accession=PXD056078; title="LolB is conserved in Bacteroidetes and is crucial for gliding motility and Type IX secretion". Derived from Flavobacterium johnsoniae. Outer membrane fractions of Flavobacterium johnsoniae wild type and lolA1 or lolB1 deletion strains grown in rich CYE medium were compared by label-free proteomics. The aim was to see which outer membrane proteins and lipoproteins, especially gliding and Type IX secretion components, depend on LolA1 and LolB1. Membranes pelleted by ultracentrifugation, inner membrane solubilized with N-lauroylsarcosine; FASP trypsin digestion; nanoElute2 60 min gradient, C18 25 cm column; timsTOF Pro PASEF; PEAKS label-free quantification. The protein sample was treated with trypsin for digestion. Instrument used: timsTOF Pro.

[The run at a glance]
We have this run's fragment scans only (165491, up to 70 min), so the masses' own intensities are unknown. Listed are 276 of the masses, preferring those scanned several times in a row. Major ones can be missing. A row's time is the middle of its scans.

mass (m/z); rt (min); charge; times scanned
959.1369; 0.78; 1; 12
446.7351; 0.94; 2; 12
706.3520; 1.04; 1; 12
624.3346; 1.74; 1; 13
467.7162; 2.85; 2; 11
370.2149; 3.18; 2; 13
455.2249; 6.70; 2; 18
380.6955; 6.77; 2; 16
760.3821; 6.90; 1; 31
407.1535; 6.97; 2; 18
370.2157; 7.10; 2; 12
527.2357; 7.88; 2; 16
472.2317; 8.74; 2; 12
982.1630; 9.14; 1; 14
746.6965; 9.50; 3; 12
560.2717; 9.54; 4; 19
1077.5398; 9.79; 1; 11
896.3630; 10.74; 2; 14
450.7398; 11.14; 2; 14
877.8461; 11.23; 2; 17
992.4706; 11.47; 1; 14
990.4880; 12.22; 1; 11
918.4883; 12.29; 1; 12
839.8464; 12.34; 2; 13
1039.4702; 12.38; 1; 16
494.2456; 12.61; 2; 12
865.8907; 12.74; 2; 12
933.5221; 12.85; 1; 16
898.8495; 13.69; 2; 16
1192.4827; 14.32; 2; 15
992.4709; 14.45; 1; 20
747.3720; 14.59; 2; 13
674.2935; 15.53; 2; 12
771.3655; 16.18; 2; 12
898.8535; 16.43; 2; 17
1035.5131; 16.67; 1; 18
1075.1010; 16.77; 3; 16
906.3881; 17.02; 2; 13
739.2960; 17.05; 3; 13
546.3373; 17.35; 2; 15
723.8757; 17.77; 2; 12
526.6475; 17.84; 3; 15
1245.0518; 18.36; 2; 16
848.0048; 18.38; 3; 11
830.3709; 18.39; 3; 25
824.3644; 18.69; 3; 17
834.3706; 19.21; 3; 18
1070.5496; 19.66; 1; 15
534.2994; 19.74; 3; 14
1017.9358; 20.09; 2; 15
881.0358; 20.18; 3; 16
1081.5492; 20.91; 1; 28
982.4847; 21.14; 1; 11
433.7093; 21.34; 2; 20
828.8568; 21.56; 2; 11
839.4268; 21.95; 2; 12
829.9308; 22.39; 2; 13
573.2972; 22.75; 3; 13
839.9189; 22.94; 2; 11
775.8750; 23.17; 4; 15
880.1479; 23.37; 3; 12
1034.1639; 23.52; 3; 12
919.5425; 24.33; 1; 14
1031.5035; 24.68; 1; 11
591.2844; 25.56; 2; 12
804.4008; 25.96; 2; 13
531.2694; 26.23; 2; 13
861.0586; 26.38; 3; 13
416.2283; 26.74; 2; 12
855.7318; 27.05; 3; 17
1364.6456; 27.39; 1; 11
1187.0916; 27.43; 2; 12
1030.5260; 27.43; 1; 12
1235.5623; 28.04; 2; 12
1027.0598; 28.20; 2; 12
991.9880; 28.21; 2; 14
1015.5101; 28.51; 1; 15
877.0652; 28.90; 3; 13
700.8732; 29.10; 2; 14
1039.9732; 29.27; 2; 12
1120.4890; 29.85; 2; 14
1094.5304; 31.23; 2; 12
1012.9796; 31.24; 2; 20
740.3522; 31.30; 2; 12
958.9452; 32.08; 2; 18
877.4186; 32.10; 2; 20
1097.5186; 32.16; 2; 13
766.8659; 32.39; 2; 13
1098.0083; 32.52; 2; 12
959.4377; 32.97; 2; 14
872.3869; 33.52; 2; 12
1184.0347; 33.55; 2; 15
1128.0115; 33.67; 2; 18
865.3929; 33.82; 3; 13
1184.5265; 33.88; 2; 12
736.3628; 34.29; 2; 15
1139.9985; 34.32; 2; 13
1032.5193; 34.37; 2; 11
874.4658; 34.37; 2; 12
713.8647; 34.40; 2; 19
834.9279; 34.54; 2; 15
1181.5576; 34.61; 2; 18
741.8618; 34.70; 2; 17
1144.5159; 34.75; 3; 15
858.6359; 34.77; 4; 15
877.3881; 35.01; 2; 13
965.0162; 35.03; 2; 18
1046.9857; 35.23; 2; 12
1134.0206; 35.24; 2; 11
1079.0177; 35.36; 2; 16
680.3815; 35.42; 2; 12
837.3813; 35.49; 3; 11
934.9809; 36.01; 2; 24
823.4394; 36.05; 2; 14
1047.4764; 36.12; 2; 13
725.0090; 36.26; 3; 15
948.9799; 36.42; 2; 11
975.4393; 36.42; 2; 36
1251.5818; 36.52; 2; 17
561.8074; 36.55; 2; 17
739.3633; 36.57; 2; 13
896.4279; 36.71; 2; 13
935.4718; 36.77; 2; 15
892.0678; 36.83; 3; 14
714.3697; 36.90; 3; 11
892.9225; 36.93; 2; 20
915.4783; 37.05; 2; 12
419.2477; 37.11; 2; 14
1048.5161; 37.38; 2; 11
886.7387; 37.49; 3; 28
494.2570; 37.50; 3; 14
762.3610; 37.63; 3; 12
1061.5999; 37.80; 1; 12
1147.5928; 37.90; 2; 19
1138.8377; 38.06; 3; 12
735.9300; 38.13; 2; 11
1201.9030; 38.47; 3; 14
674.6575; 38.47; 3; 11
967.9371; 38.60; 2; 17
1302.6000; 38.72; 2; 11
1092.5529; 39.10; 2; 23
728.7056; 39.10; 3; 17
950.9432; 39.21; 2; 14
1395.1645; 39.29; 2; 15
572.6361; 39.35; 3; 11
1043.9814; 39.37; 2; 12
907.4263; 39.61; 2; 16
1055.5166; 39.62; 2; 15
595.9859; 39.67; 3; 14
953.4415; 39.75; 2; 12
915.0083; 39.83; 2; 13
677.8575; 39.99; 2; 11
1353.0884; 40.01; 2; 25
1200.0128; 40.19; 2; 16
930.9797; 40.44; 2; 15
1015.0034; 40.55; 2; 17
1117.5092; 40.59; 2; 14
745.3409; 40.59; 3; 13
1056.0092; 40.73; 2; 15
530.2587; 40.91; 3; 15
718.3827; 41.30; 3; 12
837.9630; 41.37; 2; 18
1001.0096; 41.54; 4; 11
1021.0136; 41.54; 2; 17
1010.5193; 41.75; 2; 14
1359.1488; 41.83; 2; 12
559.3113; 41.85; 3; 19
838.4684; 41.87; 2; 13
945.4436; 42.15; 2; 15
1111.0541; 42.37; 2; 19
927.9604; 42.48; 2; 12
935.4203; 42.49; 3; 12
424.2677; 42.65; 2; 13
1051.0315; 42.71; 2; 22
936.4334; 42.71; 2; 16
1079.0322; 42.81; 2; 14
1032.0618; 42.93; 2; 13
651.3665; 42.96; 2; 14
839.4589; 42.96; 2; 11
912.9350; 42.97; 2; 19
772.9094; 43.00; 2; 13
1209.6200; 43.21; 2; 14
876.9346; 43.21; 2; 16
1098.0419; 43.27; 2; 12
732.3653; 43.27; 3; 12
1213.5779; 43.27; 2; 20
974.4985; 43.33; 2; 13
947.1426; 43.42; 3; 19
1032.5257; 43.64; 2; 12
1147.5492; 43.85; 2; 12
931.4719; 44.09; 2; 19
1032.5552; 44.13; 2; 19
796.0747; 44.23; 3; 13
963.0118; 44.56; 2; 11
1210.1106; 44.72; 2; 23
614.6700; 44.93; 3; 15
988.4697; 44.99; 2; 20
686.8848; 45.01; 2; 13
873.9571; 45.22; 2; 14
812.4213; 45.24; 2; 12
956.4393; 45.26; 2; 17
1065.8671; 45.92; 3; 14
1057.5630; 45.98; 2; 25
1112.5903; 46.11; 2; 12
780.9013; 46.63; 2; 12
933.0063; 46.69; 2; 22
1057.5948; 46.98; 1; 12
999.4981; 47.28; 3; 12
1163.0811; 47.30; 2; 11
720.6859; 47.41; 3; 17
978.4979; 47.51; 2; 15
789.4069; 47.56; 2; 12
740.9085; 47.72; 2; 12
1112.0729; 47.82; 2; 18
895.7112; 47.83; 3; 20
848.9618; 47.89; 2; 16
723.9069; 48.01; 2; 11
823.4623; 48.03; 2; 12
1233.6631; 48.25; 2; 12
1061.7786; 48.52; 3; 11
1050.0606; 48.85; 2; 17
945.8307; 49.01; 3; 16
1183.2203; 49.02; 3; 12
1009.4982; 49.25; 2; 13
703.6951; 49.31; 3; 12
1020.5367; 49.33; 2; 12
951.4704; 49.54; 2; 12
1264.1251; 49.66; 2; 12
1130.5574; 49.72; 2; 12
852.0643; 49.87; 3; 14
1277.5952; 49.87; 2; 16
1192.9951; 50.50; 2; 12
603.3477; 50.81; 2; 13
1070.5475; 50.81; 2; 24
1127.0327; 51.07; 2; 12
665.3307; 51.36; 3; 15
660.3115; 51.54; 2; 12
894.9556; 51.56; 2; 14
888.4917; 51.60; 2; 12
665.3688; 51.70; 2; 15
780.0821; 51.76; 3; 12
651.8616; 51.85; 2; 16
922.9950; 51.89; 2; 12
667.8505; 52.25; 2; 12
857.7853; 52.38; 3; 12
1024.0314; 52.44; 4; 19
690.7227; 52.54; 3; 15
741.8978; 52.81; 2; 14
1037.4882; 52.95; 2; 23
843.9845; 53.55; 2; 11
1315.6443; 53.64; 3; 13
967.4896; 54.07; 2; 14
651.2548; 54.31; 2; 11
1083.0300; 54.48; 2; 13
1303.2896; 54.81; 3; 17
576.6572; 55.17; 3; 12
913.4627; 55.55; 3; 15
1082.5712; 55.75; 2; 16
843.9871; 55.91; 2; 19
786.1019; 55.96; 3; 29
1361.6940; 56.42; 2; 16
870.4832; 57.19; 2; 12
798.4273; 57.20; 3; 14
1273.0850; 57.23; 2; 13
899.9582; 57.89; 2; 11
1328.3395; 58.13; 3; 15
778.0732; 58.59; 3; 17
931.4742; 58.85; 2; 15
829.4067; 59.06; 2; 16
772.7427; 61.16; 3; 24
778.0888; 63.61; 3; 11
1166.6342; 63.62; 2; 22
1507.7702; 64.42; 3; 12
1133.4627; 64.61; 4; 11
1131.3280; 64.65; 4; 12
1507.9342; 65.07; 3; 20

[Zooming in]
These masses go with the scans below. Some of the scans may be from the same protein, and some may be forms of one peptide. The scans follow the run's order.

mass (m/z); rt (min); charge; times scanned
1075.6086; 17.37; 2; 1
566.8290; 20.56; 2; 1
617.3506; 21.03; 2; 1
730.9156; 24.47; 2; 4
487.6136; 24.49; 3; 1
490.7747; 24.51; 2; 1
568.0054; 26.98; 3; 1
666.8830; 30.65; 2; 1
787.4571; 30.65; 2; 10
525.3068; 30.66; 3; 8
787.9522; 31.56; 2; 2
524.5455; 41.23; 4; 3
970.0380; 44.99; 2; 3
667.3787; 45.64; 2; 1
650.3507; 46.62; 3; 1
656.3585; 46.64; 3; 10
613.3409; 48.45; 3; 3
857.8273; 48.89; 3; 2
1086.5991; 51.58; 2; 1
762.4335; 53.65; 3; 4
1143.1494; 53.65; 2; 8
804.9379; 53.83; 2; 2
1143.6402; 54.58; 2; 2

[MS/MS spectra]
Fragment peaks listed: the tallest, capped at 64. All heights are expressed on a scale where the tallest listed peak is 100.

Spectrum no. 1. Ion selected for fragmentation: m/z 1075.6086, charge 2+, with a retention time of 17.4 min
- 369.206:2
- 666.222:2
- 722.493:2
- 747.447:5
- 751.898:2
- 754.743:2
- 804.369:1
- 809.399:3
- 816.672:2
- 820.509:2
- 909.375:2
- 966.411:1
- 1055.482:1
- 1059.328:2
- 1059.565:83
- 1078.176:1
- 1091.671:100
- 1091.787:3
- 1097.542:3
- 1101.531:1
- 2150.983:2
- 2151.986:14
Peak assignments: nothing assigned
Ranked matches: not identified

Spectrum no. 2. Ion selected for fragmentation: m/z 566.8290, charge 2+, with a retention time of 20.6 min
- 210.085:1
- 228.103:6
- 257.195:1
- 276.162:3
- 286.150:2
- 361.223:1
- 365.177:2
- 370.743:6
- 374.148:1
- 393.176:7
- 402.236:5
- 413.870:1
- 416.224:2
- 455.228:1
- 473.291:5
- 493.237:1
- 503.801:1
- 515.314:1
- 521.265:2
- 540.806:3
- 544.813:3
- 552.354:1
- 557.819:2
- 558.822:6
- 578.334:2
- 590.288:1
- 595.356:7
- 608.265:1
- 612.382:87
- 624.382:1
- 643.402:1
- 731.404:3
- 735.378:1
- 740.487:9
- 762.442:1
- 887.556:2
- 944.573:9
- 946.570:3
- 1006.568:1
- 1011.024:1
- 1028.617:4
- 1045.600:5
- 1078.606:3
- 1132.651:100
Peak assignments:
  286.150 y2-NH3
  370.743 y6^2
  393.176 b4
  521.265 b5
  557.819 precursor-H2O^2
  595.356 y5-NH3
  612.382 y5
  731.404 b7
  740.487 y6
  887.556 y7
  944.573 y8
  1045.600 y9
  1132.651 precursor
Ranked matches:
- STGFKPIVQR: secure
Protein: TonB-dependent receptor, plug (Fjoh_0928, A5FLE9)

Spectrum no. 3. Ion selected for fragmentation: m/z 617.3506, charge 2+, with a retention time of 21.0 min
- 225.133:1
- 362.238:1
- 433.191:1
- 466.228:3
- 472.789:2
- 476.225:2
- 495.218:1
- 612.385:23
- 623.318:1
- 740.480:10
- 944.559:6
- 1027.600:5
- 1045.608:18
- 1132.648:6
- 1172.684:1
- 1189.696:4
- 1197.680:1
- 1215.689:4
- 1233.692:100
Relative to scan 2, this peptide measures about 101.04 Da heavier. Recurring here: scan 2's y5, y6, y8 and y9.
Peak assignments:
  472.789 y8^2
  612.385 y5
  740.480 y6
  944.559 y8
  1027.600 y9-H2O
  1045.608 y9
  1132.648 y10
  1233.692 precursor
Ranked matches:
- TSTGFKPIVQR: secure
Protein: TonB-dependent receptor, plug (Fjoh_0928, A5FLE9)

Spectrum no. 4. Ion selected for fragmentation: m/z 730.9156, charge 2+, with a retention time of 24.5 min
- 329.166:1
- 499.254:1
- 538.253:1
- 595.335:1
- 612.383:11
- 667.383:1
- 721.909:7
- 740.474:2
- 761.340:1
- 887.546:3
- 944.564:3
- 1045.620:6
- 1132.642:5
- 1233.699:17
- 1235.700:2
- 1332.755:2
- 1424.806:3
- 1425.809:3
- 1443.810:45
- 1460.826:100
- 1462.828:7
Against scan 3, the neutral mass is about 227.13 Da heavier. Recurring here: that scan's y5, y6, y8, y9 and y10.
Peak assignments:
  499.254 b5-H2O
  612.383 y5
  721.909 precursor-H2O^2
  740.474 y6
  887.546 y7
  944.564 y8
  1045.620 y9
  1132.642 y10
  1233.699 y11
  1332.755 y12
  1460.826 precursor
Ranked matches:
- QVTSTGFKPIVQR: secure
Protein: TonB-dependent receptor, plug (Fjoh_0928, A5FLE9)

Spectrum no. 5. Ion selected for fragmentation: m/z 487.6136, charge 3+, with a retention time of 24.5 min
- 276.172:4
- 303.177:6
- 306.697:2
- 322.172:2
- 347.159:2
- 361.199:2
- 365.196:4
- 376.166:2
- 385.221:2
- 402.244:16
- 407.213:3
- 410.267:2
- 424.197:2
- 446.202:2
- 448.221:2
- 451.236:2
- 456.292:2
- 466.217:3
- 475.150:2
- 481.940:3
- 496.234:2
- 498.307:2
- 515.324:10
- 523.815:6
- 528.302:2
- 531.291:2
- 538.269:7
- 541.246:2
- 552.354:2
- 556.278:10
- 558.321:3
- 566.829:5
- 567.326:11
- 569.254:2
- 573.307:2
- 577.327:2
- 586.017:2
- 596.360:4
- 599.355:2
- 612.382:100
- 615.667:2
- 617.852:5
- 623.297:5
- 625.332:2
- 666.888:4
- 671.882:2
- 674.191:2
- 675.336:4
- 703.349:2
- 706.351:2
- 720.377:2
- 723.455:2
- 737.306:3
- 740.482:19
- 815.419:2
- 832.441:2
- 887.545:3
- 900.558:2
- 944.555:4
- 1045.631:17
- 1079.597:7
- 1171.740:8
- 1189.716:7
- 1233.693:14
The same neutral mass as scan 4, in a different charge state and at about the same time. Shared peaks include scan 4's y5, y6, y7, y8, y9 and y11.
Peak assignments:
  276.172 int(FK)
  303.177 y2
  306.697 y5^2
  385.221 y3-NH3
  402.244 y3
  481.940 precursor-NH3^3
  498.307 y4-NH3
  515.324 y4
  556.278 b6-H2O
  558.321 y10-NH3^2
  566.829 y10^2
  612.382 y5
  666.888 y12^2
  703.349 b7-H2O
  723.455 y6-NH3
  740.482 y6
  887.545 y7
  944.555 y8
  1045.631 y9
  1233.693 y11
Ranked matches:
- QVTSTGFKPIVQR: secure
Protein: TonB-dependent receptor, plug (Fjoh_0928, A5FLE9)

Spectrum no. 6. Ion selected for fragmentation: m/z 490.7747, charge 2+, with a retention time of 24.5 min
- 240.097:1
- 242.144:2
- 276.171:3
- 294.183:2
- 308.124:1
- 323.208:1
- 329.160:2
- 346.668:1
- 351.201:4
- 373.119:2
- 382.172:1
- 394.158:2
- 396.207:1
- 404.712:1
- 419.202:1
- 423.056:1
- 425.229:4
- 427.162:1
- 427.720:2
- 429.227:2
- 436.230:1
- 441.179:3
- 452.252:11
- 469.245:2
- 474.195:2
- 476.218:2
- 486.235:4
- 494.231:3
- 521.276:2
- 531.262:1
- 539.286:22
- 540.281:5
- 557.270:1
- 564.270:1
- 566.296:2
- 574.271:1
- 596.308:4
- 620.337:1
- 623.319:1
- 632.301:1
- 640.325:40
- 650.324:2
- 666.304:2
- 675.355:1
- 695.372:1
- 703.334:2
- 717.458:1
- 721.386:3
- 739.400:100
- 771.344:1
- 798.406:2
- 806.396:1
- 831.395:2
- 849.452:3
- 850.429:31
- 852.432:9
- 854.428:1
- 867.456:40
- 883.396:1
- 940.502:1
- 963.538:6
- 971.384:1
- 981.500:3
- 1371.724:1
Peak assignments:
  276.171 y2-H2O
  294.183 y2
  323.208 b3-H2O
  351.201 y3
  425.229 y8-H2O^2
  452.252 y4
  521.276 y5-H2O
  539.286 y5
  640.325 y6
  721.386 y7-H2O
  739.400 y7
  849.452 y8-H2O
  850.429 y8-NH3
  867.456 y8
Ranked matches:
- IQVTSTGFK: secure
Protein: TonB-dependent receptor, plug (Fjoh_0928, A5FLE9)

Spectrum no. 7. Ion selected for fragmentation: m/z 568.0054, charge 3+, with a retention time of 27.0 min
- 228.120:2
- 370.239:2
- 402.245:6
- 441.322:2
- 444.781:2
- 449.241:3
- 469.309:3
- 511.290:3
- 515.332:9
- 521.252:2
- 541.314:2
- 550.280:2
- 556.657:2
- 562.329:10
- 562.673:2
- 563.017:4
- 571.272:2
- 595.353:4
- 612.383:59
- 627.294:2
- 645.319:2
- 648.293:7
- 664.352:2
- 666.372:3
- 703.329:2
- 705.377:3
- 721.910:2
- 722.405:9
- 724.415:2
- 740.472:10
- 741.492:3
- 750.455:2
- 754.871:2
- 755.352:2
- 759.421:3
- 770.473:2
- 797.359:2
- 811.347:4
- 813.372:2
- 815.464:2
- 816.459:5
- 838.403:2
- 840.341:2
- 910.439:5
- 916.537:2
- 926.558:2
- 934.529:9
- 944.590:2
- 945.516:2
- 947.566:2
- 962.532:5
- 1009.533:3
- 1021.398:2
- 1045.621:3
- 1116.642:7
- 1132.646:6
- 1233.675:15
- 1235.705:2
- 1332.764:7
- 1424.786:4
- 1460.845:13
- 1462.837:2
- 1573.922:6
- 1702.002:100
Compared with scan 5, this peptide measures about 241.18 Da heavier. Recurring here: scan 5's y3, y4, y5, y6, y9 and y11.
Peak assignments:
  370.239 b3
  402.245 y3
  441.322 a4
  469.309 b4
  515.332 y4
  562.329 precursor-NH3^3
  595.353 y5-NH3
  612.383 y5
  721.910 y13-H2O^2
  722.405 y13-NH3^2
  740.472 y6
  815.464 b8
  945.516 b9-NH3
  962.532 b9
  1045.621 y9
  1132.646 y10
  1233.675 y11
  1332.764 y12
  1460.845 y13
  1573.922 y14
  1702.002 precursor
Ranked matches:
- KIQVTSTGFKPIVQR: secure
Protein: TonB-dependent receptor, plug (Fjoh_0928, A5FLE9)

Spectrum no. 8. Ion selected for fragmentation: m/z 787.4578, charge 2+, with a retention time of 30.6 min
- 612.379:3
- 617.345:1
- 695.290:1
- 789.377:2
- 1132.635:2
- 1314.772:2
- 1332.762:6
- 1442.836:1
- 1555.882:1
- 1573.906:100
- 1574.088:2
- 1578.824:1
Relative to scan 4, the neutral mass is about 113.08 Da heavier. The peaks in common include scan 4's y5, y10 and y12.
Peak assignments:
  612.379 y5
  617.345 y11^2
  1132.635 y10
  1314.772 y12-H2O
  1332.762 y12
  1442.836 y13-H2O
  1573.906 precursor
Ranked matches:
- IQVTSTGFKPIVQR: probable
Protein: TonB-dependent receptor, plug (Fjoh_0928, A5FLE9)

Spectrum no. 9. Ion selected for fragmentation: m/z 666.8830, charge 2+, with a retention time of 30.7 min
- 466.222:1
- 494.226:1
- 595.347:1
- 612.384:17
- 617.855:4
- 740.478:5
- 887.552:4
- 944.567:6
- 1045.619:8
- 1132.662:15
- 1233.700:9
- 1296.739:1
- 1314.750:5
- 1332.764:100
Against scan 3, the neutral mass is about 99.06 Da heavier. The peaks in common include scan 3's y5, y6, y8, y9 and y10.
Peak assignments:
  595.347 y5-NH3
  612.384 y5
  740.478 y6
  887.552 y7
  944.567 y8
  1045.619 y9
  1132.662 y10
  1233.700 y11
  1332.764 precursor
Ranked matches:
- VTSTGFKPIVQR: secure
Protein: TonB-dependent receptor, plug (Fjoh_0928, A5FLE9)

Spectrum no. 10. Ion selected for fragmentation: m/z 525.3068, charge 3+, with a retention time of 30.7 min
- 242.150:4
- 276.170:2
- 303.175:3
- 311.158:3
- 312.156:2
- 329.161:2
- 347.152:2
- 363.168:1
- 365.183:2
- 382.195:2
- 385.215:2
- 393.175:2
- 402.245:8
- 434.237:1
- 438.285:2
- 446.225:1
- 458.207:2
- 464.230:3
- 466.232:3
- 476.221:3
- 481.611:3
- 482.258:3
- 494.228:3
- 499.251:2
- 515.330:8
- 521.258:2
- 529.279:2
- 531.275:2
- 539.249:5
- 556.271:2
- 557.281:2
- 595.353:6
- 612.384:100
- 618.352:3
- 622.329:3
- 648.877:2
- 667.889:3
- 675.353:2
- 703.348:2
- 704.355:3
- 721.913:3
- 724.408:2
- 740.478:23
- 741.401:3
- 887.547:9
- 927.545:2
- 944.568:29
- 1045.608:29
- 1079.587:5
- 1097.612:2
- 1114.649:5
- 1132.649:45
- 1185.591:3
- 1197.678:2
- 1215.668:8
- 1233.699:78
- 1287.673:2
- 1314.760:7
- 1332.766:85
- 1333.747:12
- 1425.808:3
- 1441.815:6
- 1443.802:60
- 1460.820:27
Same neutral mass as scan 8, in a different charge state and at about the same time. Shared peaks include scan 8's y5, y10 and y12.
Peak assignments:
  242.150 b2
  276.170 int(FK)
  303.175 y2
  385.215 y3-NH3
  393.175 int(STGF)
  402.245 y3
  434.237 int(TGFK)
  515.330 y4
  595.353 y5-NH3
  612.384 y5
  721.913 y13-H2O^2
  740.478 y6
  887.547 y7
  927.545 y8-NH3
  944.568 y8
  1045.608 y9
  1132.649 y10
  1233.699 y11
  1314.760 y12-H2O
  1332.766 y12
  1443.802 y13-NH3
  1460.820 y13
Ranked matches:
- IQVTSTGFKPIVQR: secure
Protein: TonB-dependent receptor, plug (Fjoh_0928, A5FLE9)

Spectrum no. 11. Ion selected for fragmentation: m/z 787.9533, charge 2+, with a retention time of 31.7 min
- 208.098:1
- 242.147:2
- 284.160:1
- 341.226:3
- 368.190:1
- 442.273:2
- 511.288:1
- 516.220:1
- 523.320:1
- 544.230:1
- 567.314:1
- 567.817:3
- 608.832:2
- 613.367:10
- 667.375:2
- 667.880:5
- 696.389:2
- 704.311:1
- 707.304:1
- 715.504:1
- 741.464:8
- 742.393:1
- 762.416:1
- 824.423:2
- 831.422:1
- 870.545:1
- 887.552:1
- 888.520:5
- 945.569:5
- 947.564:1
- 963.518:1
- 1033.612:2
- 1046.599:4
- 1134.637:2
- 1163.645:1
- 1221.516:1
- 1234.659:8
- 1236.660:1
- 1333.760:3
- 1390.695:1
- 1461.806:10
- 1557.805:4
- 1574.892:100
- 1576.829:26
Relative to scan 10, the neutral mass is about 0.99 Da heavier. Shared peaks include that scan's b2. Shifted by that mass: that scan's y5 to 613.367, y6 to 741.464, y7 to 888.520, y8 to 945.569, y9 to 1046.599.
Peak assignments:
  242.147 b2
  442.273 b4
  511.288 b5-H2O
  567.314 y10^2
  608.832 y11-H2O^2
  613.367 y5
  667.375 y12^2
  741.464 y6
  888.520 y7
  945.569 y8
  1046.599 y9
  1234.659 y11
  1333.760 y12
  1461.806 y13
  1574.892 precursor
Ranked matches:
- IQVTSTGFKPIVQ[Deamidated]R: probable
Protein: TonB-dependent receptor, plug (Fjoh_0928, A5FLE9)

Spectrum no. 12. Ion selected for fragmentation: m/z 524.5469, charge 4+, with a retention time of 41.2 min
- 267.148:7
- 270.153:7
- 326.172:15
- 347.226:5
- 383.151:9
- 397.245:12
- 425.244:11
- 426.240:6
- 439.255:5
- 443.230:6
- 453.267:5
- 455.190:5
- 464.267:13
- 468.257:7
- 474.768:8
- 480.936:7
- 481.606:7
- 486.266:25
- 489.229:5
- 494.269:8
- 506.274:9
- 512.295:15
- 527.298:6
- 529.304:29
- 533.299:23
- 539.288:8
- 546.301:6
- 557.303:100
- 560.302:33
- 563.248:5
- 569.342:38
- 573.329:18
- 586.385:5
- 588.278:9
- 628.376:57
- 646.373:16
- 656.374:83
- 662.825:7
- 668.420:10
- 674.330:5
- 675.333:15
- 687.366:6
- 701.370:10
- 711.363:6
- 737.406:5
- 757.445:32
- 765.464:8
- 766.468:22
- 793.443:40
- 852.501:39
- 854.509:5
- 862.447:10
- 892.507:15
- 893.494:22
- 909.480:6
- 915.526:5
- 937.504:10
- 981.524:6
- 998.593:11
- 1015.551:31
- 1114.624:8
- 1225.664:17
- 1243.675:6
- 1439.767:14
Peak assignments:
  270.153 b5-H2O^2
  326.172 int(PVE)
  468.257 b4-H2O
  486.266 b4
  529.304 a5
  539.288 b5-H2O
  557.303 b5
  569.342 y4
  628.376 a6
  656.374 b6
  668.420 y5
  675.333 int(PVEVYS)
  765.464 y6
  852.501 b8
  981.524 b9
  1015.551 y8
  1114.624 y9
  1225.664 b11-H2O
  1243.675 b11
  1439.767 y12
Ranked matches:
- RLESAVPVEVYSPVFFKK: secure
Protein: TonB-dependent receptor, plug (Fjoh_0928, A5FLE9)

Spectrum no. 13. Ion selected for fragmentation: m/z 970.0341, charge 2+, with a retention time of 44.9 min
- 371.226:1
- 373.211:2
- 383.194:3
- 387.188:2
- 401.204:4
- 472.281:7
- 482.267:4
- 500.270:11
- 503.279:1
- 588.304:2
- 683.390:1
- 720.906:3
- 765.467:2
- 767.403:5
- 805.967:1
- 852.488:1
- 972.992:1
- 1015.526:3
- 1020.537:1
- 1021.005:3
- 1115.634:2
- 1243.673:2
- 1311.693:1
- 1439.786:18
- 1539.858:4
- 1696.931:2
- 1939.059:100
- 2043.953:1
Compared with scan 12, the neutral mass is about 156.10 Da lighter. Recurring here: that scan's y6 and y12. Shifted by that mass: scan 12's b5 to 401.204 (b4 here), b6 to 500.270 (b5 here).
Peak assignments:
  373.211 a4
  383.194 b4-H2O
  387.188 int(ESAV)
  401.204 b4
  482.267 b5-H2O
  500.270 b5
  588.304 int(PVEVY)
  765.467 y6
  852.488 y7
  1243.673 y10
  1439.786 y12
  1696.931 y15
  1939.059 precursor
Ranked matches:
- LESAVPVEVYSPVFFKK: probable
Protein: TonB-dependent receptor, plug (Fjoh_0928, A5FLE9)

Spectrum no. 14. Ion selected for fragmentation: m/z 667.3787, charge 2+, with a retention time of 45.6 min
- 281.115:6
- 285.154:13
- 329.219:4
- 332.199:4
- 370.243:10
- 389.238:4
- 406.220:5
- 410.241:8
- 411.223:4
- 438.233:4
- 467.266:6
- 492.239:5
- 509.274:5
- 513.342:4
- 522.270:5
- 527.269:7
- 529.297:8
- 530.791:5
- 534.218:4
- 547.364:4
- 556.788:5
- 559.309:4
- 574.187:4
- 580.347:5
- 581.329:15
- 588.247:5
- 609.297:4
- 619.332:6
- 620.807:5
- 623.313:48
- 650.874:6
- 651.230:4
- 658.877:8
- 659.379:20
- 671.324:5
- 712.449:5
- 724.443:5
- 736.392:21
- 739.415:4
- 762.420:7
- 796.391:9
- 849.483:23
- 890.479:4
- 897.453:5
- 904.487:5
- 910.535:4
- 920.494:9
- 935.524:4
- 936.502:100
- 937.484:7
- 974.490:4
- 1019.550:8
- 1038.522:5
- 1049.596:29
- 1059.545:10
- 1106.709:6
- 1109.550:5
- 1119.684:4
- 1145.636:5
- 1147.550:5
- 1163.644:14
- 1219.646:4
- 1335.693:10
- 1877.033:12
Peak assignments:
  285.154 b3
  467.266 b5-H2O
  492.239 y4-NH3
  509.274 y4
  580.347 b6-H2O
  581.329 b6-NH3
  623.313 y5
  658.877 precursor-NH3^2
  736.392 y6
  849.483 y7
  936.502 y8
  1049.596 y9
  1145.636 y10-H2O
  1163.644 y10
Ranked matches:
- GINISLLNTNFK: secure
Protein: TonB-dependent receptor, plug (Fjoh_0928, A5FLE9)

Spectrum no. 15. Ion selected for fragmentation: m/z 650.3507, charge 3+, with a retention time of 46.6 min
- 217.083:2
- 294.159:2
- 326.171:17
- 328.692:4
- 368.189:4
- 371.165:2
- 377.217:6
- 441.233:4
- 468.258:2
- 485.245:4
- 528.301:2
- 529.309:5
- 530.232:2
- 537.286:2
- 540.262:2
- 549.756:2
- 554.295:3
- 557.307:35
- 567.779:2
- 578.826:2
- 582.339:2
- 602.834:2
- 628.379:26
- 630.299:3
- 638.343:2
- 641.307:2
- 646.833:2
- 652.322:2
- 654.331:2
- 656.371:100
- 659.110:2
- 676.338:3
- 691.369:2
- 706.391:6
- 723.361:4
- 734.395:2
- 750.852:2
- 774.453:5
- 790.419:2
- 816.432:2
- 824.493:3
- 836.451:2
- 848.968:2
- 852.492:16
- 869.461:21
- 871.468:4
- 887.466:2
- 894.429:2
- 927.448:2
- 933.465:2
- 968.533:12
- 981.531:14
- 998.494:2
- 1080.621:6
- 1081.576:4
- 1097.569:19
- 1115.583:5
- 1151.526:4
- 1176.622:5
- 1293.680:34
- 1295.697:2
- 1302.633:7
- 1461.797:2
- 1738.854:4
Peak assignments:
  217.083 int(ES)
  326.171 int(PVE)
  328.692 b6^2
  377.217 b7^2
  468.258 b4-H2O
  529.309 a5
  557.307 b5
  628.379 a6
  638.343 y11-H2O^2
  656.371 b6
  706.391 y6
  852.492 b8
  869.461 y7
  968.533 y8
  981.531 b9
  1080.621 b10
  1097.569 y9
  1293.680 y11
Ranked matches:
- RLESAVPVEVYS[Dehydrated]PVFFK: outside chance
Protein: TonB-dependent receptor, plug (Fjoh_0928, A5FLE9), if the peptide is right

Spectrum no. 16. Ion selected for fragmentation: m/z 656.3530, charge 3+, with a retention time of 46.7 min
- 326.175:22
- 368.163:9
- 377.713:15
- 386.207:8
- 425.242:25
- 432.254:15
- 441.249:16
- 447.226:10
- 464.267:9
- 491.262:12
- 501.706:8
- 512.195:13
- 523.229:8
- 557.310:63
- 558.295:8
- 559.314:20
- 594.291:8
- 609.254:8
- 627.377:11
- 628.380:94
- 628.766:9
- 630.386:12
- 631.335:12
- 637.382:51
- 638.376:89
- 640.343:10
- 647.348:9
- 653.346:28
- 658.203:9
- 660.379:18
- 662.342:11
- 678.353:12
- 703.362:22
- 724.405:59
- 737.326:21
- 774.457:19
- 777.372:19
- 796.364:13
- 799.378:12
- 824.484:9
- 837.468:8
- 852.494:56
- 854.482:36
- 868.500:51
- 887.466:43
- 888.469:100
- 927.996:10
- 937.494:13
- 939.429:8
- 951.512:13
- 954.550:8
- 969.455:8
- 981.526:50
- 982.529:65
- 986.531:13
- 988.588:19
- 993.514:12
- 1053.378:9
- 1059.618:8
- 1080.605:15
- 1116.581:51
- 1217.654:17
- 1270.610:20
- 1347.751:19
Against scan 12, the neutral mass is about 128.12 Da lighter. The peaks in common include that scan's b5, b8 and b9.
Peak assignments:
  425.242 int(VPVE)
  441.249 y3
  447.226 int(VYSP)
  491.262 int(PVFF)
  557.310 b5
  558.295 y9^2
  637.382 y5
  647.348 y11-H2O^2
  724.405 y6
  852.494 b8
  887.466 y7
  981.526 b9
  986.531 y8
  1080.605 b10
Ranked matches:
- RLESAVPVEVYSPVFFK: probable
Protein: TonB-dependent receptor, plug (Fjoh_0928, A5FLE9)

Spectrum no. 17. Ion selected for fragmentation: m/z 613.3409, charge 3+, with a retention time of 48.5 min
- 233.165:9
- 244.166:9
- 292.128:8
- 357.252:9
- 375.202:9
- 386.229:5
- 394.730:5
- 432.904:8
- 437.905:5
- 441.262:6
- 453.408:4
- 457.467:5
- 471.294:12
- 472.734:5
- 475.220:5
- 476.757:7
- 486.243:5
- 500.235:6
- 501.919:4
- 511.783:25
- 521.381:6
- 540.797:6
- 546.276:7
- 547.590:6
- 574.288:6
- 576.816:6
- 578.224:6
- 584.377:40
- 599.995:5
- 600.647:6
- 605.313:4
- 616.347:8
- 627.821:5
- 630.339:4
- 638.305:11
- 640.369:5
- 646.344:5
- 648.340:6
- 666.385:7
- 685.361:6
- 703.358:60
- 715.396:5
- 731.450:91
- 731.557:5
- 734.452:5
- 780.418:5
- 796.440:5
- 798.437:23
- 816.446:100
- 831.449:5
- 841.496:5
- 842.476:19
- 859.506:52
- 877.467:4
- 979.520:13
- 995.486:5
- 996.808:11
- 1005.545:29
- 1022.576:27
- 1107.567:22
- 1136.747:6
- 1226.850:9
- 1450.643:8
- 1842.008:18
Peak assignments:
  244.166 y2
  292.128 int(YQ)
  357.252 y3
  375.202 int(FLN)
  471.294 y4
  511.783 y8^2
  584.377 y5
  627.821 b11^2
  646.344 b6
  685.361 b7-H2O
  703.358 b7
  731.450 y6
  798.437 b8-H2O
  816.446 b8
  842.476 y7-NH3
  859.506 y7
  979.520 b9
  1005.545 y8-NH3
  1022.576 y8
  1107.567 b10
Ranked matches:
- TKTDSLGIYQFLNIPK: secure
Protein: TonB-dependent receptor, plug (Fjoh_0928, A5FLE9)

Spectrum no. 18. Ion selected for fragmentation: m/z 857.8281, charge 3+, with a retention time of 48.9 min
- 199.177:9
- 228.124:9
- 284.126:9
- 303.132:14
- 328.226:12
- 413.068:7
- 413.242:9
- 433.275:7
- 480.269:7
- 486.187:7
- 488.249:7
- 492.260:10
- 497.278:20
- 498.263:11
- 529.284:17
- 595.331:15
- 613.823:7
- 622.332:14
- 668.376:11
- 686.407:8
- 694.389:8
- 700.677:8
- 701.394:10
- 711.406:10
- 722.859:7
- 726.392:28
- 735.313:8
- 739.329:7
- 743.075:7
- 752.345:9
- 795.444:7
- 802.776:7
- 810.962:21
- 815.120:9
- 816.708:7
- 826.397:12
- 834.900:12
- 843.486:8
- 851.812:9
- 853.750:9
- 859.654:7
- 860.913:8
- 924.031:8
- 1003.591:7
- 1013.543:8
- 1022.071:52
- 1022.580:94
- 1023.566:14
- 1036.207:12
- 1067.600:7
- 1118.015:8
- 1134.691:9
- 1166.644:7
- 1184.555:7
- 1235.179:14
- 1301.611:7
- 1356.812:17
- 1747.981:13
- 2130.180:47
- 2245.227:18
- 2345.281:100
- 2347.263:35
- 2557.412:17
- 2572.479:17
Peak assignments:
  199.177 a2
  303.132 int(TNS)
  328.226 b3
  433.275 y3
  668.376 y11^2
  694.389 y5
  795.444 y6
  851.812 precursor-H2O^3
  924.031 y16^2
  1022.071 y18^2
  1022.580 y8
  1747.981 y15
  2130.180 y19
  2345.281 y21
Ranked matches:
- IITNSPVVQGINISLLNTNFK[Carbamidomethyl]TK: favoured
- IITNSPVVQGINISLLNTNFKTK[Carbamidomethyl]: outside chance
The site of the modification is ambiguous.
Protein: TonB-dependent receptor, plug (Fjoh_0928, A5FLE9), if the peptide is right

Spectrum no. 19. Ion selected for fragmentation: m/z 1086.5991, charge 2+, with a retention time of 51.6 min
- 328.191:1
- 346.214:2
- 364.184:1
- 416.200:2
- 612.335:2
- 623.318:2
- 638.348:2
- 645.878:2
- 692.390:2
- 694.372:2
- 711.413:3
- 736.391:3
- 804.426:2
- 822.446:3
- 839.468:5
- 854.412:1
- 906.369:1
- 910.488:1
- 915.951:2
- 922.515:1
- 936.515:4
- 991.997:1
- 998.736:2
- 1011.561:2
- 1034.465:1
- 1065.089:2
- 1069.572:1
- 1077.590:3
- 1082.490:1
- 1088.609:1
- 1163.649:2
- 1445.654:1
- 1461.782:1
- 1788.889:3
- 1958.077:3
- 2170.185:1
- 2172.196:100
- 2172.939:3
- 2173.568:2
Against scan 14, the neutral mass is about 838.44 Da heavier. Shared peaks include that scan's y5, y6, y8 and y10.
Peak assignments:
  612.335 b6
  623.318 y5
  694.372 b7-NH3
  711.413 b7
  736.391 y6
  822.446 b8-NH3
  839.468 b8
  922.515 y17^2
  936.515 y8
  1077.590 precursor-H2O^2
  1163.649 y10
  1461.782 y13
  1958.077 y18
  2172.196 precursor
Ranked matches:
- ITNSPVVQGINISLLNTNFK: probable
Protein: TonB-dependent receptor, plug (Fjoh_0928, A5FLE9)

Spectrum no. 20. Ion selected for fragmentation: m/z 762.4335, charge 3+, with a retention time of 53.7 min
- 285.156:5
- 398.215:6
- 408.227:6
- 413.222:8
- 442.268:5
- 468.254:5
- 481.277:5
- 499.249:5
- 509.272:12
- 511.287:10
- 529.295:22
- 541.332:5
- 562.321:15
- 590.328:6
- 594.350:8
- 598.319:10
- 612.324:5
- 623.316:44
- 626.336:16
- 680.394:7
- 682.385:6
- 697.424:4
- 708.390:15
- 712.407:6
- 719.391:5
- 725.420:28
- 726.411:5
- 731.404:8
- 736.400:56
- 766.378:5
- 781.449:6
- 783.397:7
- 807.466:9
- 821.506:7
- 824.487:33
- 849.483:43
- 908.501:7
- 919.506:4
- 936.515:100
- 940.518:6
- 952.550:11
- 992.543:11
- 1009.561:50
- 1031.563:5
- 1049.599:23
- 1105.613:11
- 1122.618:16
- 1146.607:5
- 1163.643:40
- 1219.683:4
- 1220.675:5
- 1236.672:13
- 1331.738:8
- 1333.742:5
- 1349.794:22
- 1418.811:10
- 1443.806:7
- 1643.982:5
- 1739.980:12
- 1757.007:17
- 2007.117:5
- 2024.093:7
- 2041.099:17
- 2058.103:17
Compared with scan 19, this peptide measures about 113.10 Da heavier. The peaks in common include that scan's y5, y6, y8 and y10. Shifted by that mass: that scan's b6 to 725.420 (b7 here), b8 to 952.550 (b9 here).
Peak assignments:
  285.156 int(VQG)
  408.227 y3
  442.268 b4
  481.277 int(PVVQG)
  509.272 y4
  511.287 b5-H2O
  529.295 b5
  623.316 y5
  697.424 a7
  708.390 b7-NH3
  725.420 b7
  731.404 y13^2
  736.400 y6
  807.466 b8-NH3
  824.487 b8
  849.483 y7
  919.506 y8-NH3
  936.515 y8
  952.550 b9
  992.543 b10-NH3
  1009.561 b10
  1049.599 y9
  1105.613 b11-NH3
  1146.607 y10-NH3
  1163.643 y10
  1219.683 b12-NH3
  1236.672 b12
  1333.742 y12
  1349.794 b13
  1418.811 b14-H2O
  1443.806 y13-H2O
  1739.980 y16-NH3
  1757.007 y16
  2041.099 y19-H2O
Ranked matches:
- IITNSPVVQGINISLLNTNFK: secure
Protein: TonB-dependent receptor, plug (Fjoh_0928, A5FLE9)

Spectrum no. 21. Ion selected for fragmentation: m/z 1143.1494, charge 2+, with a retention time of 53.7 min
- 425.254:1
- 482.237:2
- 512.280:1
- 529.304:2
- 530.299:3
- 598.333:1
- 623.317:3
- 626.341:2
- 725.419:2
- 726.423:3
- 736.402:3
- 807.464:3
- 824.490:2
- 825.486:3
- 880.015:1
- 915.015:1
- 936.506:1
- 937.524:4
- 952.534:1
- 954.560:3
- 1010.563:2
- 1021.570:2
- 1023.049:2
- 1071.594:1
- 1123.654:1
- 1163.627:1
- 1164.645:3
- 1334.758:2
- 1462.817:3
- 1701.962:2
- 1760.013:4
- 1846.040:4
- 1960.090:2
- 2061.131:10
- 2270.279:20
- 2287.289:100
Same neutral mass as scan 20, in a different charge state and at about the same time. Shared peaks include that scan's b5, b7, b8, b9, y5, y6, y8 and y10.
Peak assignments:
  512.280 b5-NH3
  529.304 b5
  623.317 y5
  626.341 b6
  725.419 b7
  736.402 y6
  807.464 b8-NH3
  824.490 b8
  936.506 y8
  952.534 b9
  1163.627 y10
  1760.013 b17-NH3
Ranked matches:
- IITNSPVVQGINISLLNTNFK: probable
Protein: TonB-dependent receptor, plug (Fjoh_0928, A5FLE9)

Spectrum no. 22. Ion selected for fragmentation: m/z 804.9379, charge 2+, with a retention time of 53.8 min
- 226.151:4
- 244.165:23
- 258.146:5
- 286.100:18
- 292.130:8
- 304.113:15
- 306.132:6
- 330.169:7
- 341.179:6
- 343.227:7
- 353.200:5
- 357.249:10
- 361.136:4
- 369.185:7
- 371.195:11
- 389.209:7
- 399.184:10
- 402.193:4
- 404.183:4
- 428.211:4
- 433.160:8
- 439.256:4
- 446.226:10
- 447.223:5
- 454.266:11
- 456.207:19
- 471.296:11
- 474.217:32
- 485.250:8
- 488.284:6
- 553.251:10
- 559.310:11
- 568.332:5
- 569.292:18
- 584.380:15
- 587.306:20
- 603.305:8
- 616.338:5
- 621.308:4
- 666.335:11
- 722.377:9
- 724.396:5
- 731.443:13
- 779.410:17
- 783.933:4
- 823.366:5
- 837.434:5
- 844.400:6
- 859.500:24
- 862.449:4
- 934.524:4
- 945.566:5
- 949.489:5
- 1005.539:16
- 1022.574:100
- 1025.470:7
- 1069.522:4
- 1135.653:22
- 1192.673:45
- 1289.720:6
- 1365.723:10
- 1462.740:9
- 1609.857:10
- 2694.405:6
Against scan 17, the neutral mass is about 229.14 Da lighter. Recurring here: scan 17's y2, y3, y4, y5, y6, y7 and y8. Shifted by that mass: that scan's b7 to 474.217 (b5 here), b8 to 587.306 (b6 here).
Peak assignments:
  244.165 y2
  258.146 int(SLG)
  286.100 b3-H2O
  292.130 int(YQ)
  304.113 b3
  357.249 y3
  399.184 b4-H2O
  446.226 a5
  454.266 y4-NH3
  456.207 b5-H2O
  471.296 y4
  474.217 b5
  488.284 int(FLNI)
  559.310 a6
  568.332 y9^2
  569.292 b6-H2O
  584.380 y5
  587.306 b6
  731.443 y6
  859.500 y7
  1005.539 y8-NH3
  1022.574 y8
  1135.653 y9
  1192.673 y10
  1365.723 b12
  1462.740 b13
Ranked matches:
- TDSLGIYQFLNIPK: secure
Protein: TonB-dependent receptor, plug (Fjoh_0928, A5FLE9)

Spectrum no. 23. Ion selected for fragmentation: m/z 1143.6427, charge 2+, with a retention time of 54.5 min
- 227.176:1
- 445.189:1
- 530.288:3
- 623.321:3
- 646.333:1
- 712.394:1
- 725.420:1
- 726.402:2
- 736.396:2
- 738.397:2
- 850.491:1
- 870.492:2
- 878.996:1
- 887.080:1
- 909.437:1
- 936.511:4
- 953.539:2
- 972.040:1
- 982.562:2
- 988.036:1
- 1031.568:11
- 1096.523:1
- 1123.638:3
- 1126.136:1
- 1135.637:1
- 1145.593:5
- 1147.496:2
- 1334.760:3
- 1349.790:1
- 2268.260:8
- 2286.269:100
Compared with scan 21, the neutral mass is about 0.99 Da heavier. Shared peaks include scan 21's y5, y6 and y8. Shifted by that mass: scan 21's b5 to 530.288, b7 to 726.402, b9 to 953.539.
Peak assignments:
  227.176 b2
  530.288 b5
  623.321 y5
  726.402 b7
  736.396 y6
  870.492 y16-NH3^2
  878.996 y16^2
  936.511 y8
  953.539 b9
  1031.568 y9-H2O
  1123.638 b11
  2286.269 precursor
Ranked matches:
- IITN[Deamidated]SPVVQGINISLLNTNFK: probable
Protein: TonB-dependent receptor, plug (Fjoh_0928, A5FLE9)

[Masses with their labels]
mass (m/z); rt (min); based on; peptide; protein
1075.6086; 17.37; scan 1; unlabelled; -
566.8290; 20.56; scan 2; STGFKPIVQR; TonB-dependent receptor, plug (A5FLE9)
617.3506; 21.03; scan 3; TSTGFKPIVQR; TonB-dependent receptor, plug (A5FLE9)
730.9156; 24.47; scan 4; QVTSTGFKPIVQR; TonB-dependent receptor, plug (A5FLE9)
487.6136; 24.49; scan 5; QVTSTGFKPIVQR; TonB-dependent receptor, plug (A5FLE9)
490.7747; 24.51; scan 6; IQVTSTGFK; TonB-dependent receptor, plug (A5FLE9)
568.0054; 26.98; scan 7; KIQVTSTGFKPIVQR; TonB-dependent receptor, plug (A5FLE9)
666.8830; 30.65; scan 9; VTSTGFKPIVQR; TonB-dependent receptor, plug (A5FLE9)
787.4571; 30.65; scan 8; IQVTSTGFKPIVQR; TonB-dependent receptor, plug (A5FLE9)
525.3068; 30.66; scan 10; IQVTSTGFKPIVQR; TonB-dependent receptor, plug (A5FLE9)
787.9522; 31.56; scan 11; IQVTSTGFKPIVQ[Deamidated]R; TonB-dependent receptor, plug (A5FLE9)
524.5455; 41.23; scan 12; RLESAVPVEVYSPVFFKK; TonB-dependent receptor, plug (A5FLE9)
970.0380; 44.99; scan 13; LESAVPVEVYSPVFFKK; TonB-dependent receptor, plug (A5FLE9)
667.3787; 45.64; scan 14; GINISLLNTNFK; TonB-dependent receptor, plug (A5FLE9)
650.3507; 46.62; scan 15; RLESAVPVEVYS[Dehydrated]PVFFK (only a guess); TonB-dependent receptor, plug (A5FLE9), if the peptide is right
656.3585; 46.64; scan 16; RLESAVPVEVYSPVFFK; TonB-dependent receptor, plug (A5FLE9)
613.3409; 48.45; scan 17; TKTDSLGIYQFLNIPK; TonB-dependent receptor, plug (A5FLE9)
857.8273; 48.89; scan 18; IITNSPVVQGINISLLNTNFK[Carbamidomethyl]TK (uncertain); TonB-dependent receptor, plug (A5FLE9), if the peptide is right
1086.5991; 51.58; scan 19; ITNSPVVQGINISLLNTNFK; TonB-dependent receptor, plug (A5FLE9)
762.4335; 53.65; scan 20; IITNSPVVQGINISLLNTNFK; TonB-dependent receptor, plug (A5FLE9)
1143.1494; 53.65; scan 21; IITNSPVVQGINISLLNTNFK; TonB-dependent receptor, plug (A5FLE9)
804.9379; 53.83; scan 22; TDSLGIYQFLNIPK; TonB-dependent receptor, plug (A5FLE9)
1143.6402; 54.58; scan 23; IITN[Deamidated]SPVVQGINISLLNTNFK; TonB-dependent receptor, plug (A5FLE9)

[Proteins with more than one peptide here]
- Scans 2, 3, 4, 5, 6, 7, 8, 9, 10, 11, 12, 13, 14, 16, 17, 19, 20, 21, 22 and 23: 15 peptides of TonB-dependent receptor, plug (Fjoh_0928, A5FLE9). These scans cover residues 25-61, 65-79 and 115-132 of its 750 residues. Scans 15 and 18 may belong here too.